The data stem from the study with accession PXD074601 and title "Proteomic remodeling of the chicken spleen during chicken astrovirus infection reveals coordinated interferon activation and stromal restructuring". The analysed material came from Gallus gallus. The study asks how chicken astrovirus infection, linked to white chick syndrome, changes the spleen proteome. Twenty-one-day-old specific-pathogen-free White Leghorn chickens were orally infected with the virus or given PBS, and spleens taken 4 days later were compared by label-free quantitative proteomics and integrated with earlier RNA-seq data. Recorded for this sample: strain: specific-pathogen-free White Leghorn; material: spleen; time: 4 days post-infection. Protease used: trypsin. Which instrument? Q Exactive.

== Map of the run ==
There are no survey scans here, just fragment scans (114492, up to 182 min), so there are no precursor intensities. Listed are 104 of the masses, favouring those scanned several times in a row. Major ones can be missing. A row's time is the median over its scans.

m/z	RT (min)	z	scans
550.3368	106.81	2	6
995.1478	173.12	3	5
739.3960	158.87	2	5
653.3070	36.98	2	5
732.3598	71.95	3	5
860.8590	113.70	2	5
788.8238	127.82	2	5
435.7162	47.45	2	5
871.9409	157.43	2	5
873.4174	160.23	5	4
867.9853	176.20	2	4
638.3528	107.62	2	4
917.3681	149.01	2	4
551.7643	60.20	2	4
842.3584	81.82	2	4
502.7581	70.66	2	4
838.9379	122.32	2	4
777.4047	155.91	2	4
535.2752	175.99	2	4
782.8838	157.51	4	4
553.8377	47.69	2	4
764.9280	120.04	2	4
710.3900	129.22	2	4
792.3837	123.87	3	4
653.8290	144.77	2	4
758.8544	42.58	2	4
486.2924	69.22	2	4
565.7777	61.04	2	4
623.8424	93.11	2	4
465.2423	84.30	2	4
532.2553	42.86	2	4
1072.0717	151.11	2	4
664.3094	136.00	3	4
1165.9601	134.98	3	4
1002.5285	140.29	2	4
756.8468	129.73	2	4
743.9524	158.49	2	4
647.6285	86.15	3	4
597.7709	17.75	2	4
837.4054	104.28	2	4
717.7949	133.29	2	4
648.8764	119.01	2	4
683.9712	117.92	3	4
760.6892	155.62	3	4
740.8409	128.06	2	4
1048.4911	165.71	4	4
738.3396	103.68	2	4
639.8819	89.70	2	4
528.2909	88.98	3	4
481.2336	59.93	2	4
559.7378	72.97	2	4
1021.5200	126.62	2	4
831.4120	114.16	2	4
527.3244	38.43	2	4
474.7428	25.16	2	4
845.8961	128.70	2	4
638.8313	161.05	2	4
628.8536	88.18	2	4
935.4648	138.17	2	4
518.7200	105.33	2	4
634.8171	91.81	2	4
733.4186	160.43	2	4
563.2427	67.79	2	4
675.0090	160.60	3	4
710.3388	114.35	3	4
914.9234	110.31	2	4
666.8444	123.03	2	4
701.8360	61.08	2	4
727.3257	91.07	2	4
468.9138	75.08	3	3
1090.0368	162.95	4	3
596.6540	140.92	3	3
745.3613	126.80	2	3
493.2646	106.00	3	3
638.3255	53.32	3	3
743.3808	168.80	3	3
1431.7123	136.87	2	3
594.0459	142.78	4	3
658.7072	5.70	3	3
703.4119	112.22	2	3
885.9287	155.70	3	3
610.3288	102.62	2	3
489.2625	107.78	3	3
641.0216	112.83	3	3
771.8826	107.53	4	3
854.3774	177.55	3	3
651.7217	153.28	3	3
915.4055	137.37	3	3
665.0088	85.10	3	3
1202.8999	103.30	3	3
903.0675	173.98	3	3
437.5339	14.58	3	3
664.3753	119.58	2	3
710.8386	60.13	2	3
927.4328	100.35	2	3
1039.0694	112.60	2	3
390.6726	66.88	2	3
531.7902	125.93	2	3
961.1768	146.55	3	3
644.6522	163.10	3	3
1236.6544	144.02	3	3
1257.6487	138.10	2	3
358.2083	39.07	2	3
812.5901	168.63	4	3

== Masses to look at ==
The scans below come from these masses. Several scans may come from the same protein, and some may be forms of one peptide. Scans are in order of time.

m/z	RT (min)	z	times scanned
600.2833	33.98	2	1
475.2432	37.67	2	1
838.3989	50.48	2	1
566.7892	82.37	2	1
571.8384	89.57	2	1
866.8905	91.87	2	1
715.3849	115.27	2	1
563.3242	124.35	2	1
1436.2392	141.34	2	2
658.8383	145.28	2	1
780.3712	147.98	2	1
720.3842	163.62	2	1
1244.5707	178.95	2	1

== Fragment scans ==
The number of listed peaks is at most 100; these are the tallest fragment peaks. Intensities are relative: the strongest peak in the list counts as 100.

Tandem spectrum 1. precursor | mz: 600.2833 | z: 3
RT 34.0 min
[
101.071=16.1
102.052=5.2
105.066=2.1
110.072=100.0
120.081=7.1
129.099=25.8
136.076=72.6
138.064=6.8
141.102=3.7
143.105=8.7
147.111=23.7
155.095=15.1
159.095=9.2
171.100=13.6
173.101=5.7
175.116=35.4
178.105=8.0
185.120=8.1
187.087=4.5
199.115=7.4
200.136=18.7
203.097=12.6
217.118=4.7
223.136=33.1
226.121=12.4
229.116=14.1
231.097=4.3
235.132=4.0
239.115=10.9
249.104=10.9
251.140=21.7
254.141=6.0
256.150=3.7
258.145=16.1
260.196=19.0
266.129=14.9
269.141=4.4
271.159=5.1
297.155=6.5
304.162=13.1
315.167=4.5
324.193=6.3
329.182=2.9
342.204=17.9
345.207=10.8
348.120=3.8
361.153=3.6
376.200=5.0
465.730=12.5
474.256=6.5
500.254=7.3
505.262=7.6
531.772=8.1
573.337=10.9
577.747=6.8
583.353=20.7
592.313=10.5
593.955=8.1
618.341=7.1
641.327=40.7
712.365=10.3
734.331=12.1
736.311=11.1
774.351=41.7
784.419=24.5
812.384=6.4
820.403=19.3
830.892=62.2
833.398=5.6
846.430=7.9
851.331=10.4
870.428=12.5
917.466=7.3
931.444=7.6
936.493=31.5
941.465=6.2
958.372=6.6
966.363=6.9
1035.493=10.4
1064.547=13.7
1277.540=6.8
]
Marked peaks: immonium H 110.072 | y(1) 175.116 | y(2) 304.162 | b(8)++ 474.256 | b(9)++ 531.772 | parent-H2O+++ 593.955 | b(5) 618.341 | y(6) 736.311 | y(13)++ 774.351 | y(14)++ 830.892 | y(7) 851.331 | y(8) 966.363 | y(11) 1277.540
Top candidate: HLNRPTLDDSSEEER selected as M+1
Probability: 99%
Protein: Syntaxin-16 (STX16, A0A8V0YI90)

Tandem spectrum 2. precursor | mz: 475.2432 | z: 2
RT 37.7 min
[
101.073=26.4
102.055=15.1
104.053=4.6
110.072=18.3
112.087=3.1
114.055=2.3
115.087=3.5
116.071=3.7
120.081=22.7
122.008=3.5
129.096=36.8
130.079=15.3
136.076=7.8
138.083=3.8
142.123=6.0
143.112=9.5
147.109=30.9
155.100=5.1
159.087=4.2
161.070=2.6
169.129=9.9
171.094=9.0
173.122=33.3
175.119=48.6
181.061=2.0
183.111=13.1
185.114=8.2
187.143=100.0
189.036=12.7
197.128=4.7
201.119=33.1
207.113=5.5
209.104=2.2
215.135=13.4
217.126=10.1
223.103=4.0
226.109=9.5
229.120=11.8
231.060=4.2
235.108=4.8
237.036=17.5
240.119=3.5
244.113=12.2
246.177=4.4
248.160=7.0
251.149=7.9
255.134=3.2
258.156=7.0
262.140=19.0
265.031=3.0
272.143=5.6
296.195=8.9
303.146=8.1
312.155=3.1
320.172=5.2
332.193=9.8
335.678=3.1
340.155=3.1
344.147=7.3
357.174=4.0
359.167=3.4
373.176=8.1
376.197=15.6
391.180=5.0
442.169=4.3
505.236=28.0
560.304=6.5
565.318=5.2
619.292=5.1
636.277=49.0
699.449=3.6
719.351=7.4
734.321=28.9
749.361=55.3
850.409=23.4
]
Marked peaks: immonium E 102.055 | immonium M 104.053 | immonium R-NH3 112.087 | y(1) 175.119 | b(2)-H2O 183.111 | b(3)-H2O 296.195 | y(3)-NH3 359.167 | y(3) 376.197 | y(4) 505.236 | y(5) 636.277 | y(6) 749.361 | y(7) 850.409
Top candidate: VTLMESNR
Probability: 99%
Protein: Formin like 1 (FMNL1, A0A8V1A2P0)

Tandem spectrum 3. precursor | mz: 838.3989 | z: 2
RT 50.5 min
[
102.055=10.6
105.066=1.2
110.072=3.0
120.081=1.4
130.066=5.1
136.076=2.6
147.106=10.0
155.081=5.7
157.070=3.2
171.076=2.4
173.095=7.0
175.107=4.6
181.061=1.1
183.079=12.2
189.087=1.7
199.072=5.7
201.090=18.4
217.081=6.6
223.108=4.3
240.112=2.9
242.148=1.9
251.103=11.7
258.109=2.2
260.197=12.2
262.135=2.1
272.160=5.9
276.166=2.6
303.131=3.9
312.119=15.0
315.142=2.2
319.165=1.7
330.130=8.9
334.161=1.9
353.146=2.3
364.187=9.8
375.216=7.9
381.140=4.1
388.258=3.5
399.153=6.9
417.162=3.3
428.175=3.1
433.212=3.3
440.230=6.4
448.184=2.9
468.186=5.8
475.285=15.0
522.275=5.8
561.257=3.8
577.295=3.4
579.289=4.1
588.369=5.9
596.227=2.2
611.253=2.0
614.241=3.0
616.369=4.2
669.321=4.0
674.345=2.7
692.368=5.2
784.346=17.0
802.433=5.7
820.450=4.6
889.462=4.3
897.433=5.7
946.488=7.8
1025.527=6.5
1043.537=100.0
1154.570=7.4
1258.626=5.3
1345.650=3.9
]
Marked peaks: a(1) 102.055 | int. PG 155.081 | a(2) 173.095 | b(2)-H2O 183.079 | int. ES-CO 189.087 | int. ES-H2O 199.072 | b(2) 201.090 | int. ES 217.081 | int. QL 242.148 | int. EQ 258.109 | y(2) 260.197 | int. SSQ 303.131 | b(3)-H2O 312.119 | b(3) 330.130 | b(4)-H2O 399.153 | b(4) 417.162 | int. PGSGE 428.175 | y(10)++ 522.275 | y(11)-H2O++ 577.295 | b(6)-H2O 614.241 | y(5) 616.369 | y(7) 802.433 | y(8) 889.462 | y(9) 946.488 | y(10)-H2O 1025.527 | y(10) 1043.537 | y(11)-NH3 1154.570 | y(12) 1258.626 | y(13) 1345.650
Top candidate: EAESSQPGSGEQLDLK selected as M+1
Probability: 99%
Protein: Formin like 1 (FMNL1, A0A8V1A2P0)

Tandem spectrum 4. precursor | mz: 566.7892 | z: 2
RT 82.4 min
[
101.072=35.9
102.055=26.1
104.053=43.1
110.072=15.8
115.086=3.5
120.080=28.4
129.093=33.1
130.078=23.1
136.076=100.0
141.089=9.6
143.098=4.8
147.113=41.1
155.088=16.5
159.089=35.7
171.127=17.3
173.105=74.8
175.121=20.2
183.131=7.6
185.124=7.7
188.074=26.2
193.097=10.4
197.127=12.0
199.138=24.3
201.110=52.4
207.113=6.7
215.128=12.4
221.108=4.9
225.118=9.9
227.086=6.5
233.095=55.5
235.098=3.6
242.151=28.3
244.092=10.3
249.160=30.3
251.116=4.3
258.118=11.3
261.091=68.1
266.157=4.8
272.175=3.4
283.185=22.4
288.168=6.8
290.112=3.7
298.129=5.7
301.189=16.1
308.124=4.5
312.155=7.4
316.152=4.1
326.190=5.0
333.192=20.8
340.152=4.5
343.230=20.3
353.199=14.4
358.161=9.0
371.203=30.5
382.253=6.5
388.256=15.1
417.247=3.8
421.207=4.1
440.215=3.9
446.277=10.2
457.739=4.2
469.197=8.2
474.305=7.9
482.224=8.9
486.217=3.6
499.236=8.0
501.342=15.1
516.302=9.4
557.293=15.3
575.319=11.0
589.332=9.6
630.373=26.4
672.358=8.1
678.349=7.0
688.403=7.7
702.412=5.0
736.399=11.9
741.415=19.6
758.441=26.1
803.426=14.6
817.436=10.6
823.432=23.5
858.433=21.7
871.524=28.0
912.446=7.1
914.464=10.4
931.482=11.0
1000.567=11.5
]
Marked peaks: immonium Q 101.072 | immonium E 102.055 | y(1) 147.113 | immonium W 159.089 | y(2) 333.192 | y(3) 446.277 | y(7)-NH3++ 457.739 | y(4) 575.319 | y(5) 688.403 | y(6) 803.426 | y(7)-NH3 914.464 | y(7) 931.482
Top candidate: AEQDIELWK selected as M+1
Probability: 90%
Protein: Formin like 1 (FMNL1, A0A8V1A2P0)

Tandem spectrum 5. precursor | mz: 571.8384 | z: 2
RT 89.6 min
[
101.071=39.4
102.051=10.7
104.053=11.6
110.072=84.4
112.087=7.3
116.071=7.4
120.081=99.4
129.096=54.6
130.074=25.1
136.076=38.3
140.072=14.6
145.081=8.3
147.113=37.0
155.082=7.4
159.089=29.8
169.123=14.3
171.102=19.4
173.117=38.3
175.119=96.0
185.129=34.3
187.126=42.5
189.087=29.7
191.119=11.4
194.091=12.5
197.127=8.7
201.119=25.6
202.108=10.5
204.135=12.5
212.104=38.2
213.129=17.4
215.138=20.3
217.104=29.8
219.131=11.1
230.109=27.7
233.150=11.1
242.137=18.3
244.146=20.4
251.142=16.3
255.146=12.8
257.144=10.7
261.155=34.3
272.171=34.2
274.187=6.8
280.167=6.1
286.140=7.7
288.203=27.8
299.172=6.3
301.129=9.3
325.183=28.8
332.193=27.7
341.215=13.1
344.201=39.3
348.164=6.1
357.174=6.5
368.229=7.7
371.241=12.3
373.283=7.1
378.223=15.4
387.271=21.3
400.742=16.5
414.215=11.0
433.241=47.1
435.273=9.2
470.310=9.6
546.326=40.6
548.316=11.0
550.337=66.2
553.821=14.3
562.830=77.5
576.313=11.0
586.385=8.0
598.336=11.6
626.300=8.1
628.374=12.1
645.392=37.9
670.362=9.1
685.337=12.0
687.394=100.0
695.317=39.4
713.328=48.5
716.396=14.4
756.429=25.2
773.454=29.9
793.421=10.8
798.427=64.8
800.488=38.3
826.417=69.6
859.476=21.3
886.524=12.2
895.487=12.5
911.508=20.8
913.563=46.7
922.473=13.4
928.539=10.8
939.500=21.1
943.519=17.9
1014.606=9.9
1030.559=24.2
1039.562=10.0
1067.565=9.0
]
Marked peaks: a(1) 101.071 | immonium H 110.072 | immonium R-NH3 112.087 | immonium Y 136.076 | y(1) 175.119 | b(2)-H2O 212.104 | y(2) 274.187 | b(3)-H2O 325.183 | y(5)++ 344.201 | y(3) 387.271 | y(6)++ 400.742 | int. LHY 414.215 | y(4) 550.337 | parent-H2O++ 562.830 | b(5)-NH3 576.313 | y(5)-NH3 670.362 | y(5) 687.394 | y(7) 913.563 | y(8) 1014.606
Top candidate: QTLLHYLVR
Probability: 99%
Protein: Formin like 1 (FMNL1, A0A8V1A2P0)
Looks chimeric with: NRPNSGSLIQVITAGGK, charge 3, m/z 571.32; its peaks: y(1) 147.113 | y(2) 204.135 | y(3) 261.155 | y(4) 332.193 | y(5) 433.241 | y(6) 546.326 | b(6) 626.300 | y(7) 645.392 | b(7) 713.328 | y(8) 773.454 | b(8) 826.417 | b(9) 939.500 | b(10) 1067.565

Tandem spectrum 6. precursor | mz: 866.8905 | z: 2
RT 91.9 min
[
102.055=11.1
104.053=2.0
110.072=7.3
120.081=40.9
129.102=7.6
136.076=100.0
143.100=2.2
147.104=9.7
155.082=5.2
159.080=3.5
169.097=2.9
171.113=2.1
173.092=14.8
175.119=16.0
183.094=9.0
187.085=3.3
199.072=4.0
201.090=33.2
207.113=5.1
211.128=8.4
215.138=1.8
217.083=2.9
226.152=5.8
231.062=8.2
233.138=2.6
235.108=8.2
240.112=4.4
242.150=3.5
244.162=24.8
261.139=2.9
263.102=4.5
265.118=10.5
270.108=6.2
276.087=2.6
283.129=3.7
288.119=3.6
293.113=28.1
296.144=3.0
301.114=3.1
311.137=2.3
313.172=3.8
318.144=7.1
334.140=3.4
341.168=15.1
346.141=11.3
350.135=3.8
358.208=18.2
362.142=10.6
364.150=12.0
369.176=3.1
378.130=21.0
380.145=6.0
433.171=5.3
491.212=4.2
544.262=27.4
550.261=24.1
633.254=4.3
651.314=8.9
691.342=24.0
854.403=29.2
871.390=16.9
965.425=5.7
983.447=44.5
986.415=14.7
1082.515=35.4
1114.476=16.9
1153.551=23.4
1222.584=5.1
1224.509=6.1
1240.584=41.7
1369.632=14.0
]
Marked peaks: a(1) 102.055 | immonium F 120.081 | y(1)-H2O 129.102 | immonium Y 136.076 | int. AV 171.113 | a(2) 173.092 | int. ES-H2O 199.072 | b(2) 201.090 | int. AY-CO 207.113 | int. ES 217.083 | int. AY 235.108 | y(2) 244.162 | int. YE-CO 265.118 | int. ESA-H2O 270.108 | int. ESA 288.119 | int. YE 293.113 | int. GEN 301.114 | int. YF 311.137 | int. FGE 334.140 | b(3)-H2O 346.141 | y(3) 358.208 | b(3) 364.150 | int. YES 380.145 | b(6)-H2O 633.254 | y(6) 691.342 | y(7) 854.403 | y(8) 983.447 | y(9) 1082.515 | y(10) 1153.551 | y(11)-H2O 1222.584 | y(11) 1240.584 | y(12) 1369.632
Top candidate: EAYESAVEYFGENPK
Probability: 99%
Protein: Formin like 1 (FMNL1, A0A8V1A2P0)

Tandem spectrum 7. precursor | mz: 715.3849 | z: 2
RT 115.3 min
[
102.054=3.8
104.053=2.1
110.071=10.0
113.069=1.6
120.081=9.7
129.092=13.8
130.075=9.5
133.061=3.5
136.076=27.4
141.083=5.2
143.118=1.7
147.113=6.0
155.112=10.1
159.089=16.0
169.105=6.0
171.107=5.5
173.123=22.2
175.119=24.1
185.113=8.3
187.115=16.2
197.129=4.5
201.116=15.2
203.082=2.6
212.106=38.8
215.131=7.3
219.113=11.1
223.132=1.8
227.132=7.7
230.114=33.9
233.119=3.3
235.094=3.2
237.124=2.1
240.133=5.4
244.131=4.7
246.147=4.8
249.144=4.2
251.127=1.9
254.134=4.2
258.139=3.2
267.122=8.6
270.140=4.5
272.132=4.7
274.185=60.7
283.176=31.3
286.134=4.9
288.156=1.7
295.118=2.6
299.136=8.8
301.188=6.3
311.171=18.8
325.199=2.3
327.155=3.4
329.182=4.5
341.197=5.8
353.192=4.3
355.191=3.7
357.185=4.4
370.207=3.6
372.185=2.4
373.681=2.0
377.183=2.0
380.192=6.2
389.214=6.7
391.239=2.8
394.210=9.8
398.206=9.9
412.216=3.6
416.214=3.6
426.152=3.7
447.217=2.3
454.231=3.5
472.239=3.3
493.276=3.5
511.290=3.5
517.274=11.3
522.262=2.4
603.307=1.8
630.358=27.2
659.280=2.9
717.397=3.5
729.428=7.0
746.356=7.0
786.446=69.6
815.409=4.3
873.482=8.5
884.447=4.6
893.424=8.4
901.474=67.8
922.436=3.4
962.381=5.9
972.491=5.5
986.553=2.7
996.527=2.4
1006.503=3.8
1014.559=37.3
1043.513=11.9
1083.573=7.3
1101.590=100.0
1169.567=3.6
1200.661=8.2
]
Marked peaks: y(1) 175.119 | b(3)-H2O 212.106 | b(3) 230.114 | y(2) 274.185 | int. TVS 288.156 | a(4) 301.188 | b(4)-H2O 311.171 | b(4) 329.182 | y(3)-NH3 372.185 | y(3) 389.214 | b(5)-H2O 398.206 | b(5) 416.214 | b(6)-H2O 511.290 | y(4) 517.274 | y(5) 630.358 | y(6) 729.428 | y(7) 786.446 | y(8)-NH3 884.447 | y(8) 901.474 | y(9) 1014.559 | y(10)-H2O 1083.573 | y(10) 1101.590 | y(11) 1200.661
Top candidate: AGTVSLDGVLQDVR
Probability: 99%
Protein: Formin like 1 (FMNL1, A0A8V1A2P0)

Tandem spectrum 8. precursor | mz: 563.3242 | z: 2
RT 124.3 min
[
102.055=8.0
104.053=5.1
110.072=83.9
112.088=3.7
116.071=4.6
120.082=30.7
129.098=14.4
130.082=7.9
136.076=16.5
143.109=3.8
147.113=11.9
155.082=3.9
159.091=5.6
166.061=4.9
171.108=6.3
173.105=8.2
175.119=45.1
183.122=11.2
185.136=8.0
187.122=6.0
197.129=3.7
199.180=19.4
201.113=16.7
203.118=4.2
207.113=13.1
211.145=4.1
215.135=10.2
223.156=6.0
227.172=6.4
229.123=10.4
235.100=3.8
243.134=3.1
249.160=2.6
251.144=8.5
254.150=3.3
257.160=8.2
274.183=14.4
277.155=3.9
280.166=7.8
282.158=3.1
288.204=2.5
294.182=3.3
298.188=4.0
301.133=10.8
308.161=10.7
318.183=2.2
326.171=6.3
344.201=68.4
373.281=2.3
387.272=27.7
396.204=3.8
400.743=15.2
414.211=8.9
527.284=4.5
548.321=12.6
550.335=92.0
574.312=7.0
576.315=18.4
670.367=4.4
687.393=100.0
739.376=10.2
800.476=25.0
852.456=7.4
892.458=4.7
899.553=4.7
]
Against scan 5, this peptide measures about 17.03 Da lighter. Shared peaks include that scan's y(1), y(3), y(4), y(5), y(5)++ and y(6)++.
Marked peaks: immonium H 110.072 | immonium R-NH3 112.088 | immonium Y 136.076 | y(1) 175.119 | int. YL-CO 249.160 | y(2)-NH3 257.160 | int. YL 277.155 | b(3)-H2O 308.161 | b(3) 326.171 | y(5)++ 344.201 | y(3) 387.272 | y(6)++ 400.743 | int. LHY 414.211 | a(5) 548.321 | y(4) 550.335 | b(5) 576.315 | y(5)-NH3 670.367 | y(5) 687.393 | b(6) 739.376 | y(6) 800.476 | b(7) 852.456
Top candidate: (-17.03)-QTLLHYLVR
Probability: 99%
Protein: Formin like 1 (FMNL1, A0A8V1A2P0)

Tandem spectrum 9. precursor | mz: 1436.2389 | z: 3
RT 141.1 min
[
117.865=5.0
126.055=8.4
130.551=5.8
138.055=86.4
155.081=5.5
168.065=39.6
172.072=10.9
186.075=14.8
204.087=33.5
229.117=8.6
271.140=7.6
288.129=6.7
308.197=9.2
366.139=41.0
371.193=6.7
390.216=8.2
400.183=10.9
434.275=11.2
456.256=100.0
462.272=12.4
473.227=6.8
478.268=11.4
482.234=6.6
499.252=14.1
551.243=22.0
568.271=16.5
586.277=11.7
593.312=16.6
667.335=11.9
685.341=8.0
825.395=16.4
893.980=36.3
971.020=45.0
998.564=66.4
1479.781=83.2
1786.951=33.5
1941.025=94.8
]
Marked peaks: nothing assigned
Top candidate: unknown

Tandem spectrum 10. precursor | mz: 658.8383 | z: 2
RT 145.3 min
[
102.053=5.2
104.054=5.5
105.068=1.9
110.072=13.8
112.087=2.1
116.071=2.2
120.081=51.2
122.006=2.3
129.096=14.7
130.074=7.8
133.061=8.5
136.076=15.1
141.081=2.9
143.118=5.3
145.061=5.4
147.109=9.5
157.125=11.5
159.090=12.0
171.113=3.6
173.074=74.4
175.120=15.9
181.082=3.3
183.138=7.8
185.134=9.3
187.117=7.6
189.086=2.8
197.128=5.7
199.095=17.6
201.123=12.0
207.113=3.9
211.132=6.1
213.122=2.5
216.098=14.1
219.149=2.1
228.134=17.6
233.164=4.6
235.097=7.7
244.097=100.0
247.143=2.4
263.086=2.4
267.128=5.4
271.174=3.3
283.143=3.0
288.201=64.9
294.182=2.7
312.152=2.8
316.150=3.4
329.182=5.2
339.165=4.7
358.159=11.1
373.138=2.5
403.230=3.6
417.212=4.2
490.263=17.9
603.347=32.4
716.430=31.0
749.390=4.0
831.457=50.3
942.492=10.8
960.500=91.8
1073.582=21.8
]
Marked peaks: immonium E 102.053 | immonium R-NH3 112.087 | a(2) 145.061 | y(1) 175.120 | int. IS 201.123 | a(3) 216.098 | b(3) 244.097 | y(2)-NH3 271.174 | y(2) 288.201 | int. ISD 316.150 | b(4)-H2O 339.165 | int. IED 358.159 | y(3) 403.230 | y(4) 490.263 | y(5) 603.347 | y(6) 716.430 | y(7) 831.457 | y(8)-H2O 942.492 | y(8) 960.500 | y(9) 1073.582
Top candidate: DGAIEDIISDLR
Probability: 99%
Protein: Formin like 1 (FMNL1, A0A8V1A2P0)

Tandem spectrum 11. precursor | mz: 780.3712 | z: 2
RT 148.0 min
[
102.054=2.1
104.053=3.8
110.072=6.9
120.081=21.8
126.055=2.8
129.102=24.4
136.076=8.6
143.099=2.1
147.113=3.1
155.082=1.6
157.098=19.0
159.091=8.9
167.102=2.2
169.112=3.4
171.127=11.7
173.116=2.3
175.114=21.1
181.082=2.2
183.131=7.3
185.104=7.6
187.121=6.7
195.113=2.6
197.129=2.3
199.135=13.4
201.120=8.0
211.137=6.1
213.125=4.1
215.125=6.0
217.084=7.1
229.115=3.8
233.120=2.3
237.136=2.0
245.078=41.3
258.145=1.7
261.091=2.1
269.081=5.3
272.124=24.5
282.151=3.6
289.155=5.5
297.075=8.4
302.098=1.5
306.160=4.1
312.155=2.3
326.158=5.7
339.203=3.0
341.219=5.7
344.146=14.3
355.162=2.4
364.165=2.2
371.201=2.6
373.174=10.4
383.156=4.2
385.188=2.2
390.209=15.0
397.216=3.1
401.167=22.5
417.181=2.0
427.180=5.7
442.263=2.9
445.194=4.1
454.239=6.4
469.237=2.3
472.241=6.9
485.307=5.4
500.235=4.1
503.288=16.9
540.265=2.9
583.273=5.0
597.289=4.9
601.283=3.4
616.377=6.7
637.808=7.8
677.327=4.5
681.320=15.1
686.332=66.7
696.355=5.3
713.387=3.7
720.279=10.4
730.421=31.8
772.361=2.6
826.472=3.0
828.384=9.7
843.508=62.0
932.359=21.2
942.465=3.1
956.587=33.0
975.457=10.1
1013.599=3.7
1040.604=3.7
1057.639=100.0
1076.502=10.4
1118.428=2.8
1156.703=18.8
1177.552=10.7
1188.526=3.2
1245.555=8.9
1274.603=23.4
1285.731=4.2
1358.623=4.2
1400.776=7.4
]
Marked peaks: immonium M 104.053 | immonium F 120.081 | a(3) 258.145 | y(2) 306.160 | y(10)++ 637.808 | y(11)-H2O++ 677.327 | y(5) 681.320 | y(11)++ 686.332 | y(6) 828.384 | y(7) 975.457 | y(8) 1076.502 | y(9) 1177.552 | y(10) 1274.603
Top candidate: TSPPTTFFPMFMR
Probability: 99%
Protein: Formin like 1 (FMNL1, A0A8V1A2P0)
Looks chimeric with: GVDEVTIINILTNR, charge 2, m/z 778.94; its peaks: b(2) 157.098 | b(3) 272.124 | y(3) 390.209 | b(4) 401.167 | b(5) 500.235 | b(6) 601.283 | y(5) 616.377 | y(6) 730.421 | y(7) 843.508 | y(8) 956.587 | y(9) 1057.639 | y(10) 1156.703 | y(12) 1400.776

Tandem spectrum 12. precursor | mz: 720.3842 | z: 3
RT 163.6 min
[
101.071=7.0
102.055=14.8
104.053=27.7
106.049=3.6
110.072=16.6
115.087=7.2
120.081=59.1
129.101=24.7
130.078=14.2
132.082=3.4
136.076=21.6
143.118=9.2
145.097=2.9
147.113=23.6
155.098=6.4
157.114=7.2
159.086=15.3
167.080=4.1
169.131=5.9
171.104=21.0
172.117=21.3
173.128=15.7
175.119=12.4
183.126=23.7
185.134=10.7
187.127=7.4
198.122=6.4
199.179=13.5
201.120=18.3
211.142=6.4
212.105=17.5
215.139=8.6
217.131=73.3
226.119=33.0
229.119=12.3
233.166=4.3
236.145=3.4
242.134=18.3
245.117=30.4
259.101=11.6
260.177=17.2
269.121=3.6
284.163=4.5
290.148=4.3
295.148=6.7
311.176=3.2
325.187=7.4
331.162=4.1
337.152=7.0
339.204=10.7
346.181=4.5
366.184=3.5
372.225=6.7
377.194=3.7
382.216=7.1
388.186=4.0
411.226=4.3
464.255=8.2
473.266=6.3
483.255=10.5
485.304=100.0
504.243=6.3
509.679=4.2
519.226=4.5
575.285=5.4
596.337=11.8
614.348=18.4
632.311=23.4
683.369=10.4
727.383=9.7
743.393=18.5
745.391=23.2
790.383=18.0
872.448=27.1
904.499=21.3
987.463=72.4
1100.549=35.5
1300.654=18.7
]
Marked peaks: nothing assigned
Top candidate: no peptide assigned

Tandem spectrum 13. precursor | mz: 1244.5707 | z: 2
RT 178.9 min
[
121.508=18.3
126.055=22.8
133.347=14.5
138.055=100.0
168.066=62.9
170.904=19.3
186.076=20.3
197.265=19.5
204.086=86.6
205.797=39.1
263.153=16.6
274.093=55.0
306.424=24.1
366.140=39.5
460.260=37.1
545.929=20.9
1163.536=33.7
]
Marked peaks: y(4) 460.260
Top candidate: DYVVTFPSREEC(+45.99)QSQGRNAQK
Probability: 45%
Competing matches: another sequence or form (55%)
Protein: DIS3-like exonuclease 1 (DIS3L, A0A8V0Z3V0), if the peptide is right

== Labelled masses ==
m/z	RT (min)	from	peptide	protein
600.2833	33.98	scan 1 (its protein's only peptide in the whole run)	HLNRPTLDDSSEEER selected as M+1	STX16 (rests on one peptide)
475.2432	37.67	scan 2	VTLMESNR	FMNL1
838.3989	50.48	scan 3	EAESSQPGSGEQLDLK selected as M+1	FMNL1
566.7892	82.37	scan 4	AEQDIELWK selected as M+1	FMNL1
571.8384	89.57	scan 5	QTLLHYLVR	FMNL1
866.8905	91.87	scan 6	EAYESAVEYFGENPK	FMNL1
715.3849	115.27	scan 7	AGTVSLDGVLQDVR	FMNL1
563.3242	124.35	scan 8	(-17.03)-QTLLHYLVR	FMNL1
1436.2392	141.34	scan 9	unknown	-
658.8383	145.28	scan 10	DGAIEDIISDLR	FMNL1
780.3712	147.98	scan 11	TSPPTTFFPMFMR	FMNL1
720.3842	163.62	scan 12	unknown	-
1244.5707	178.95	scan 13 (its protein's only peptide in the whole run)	DYVVTFPSREEC(+45.99)QSQGRNAQK (only a guess)	DIS3L, if the peptide is right (rests on one peptide)

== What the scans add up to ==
- Scans 2, 3, 4, 5, 6, 7, 8, 10 and 11: 8 peptides of Formin like 1 (FMNL1, A0A8V1A2P0). These scans cover residues 665-672, 835-843, 865-878, 923-950, 958-966, 974-989 and 1022-1033 of its 1064 residues.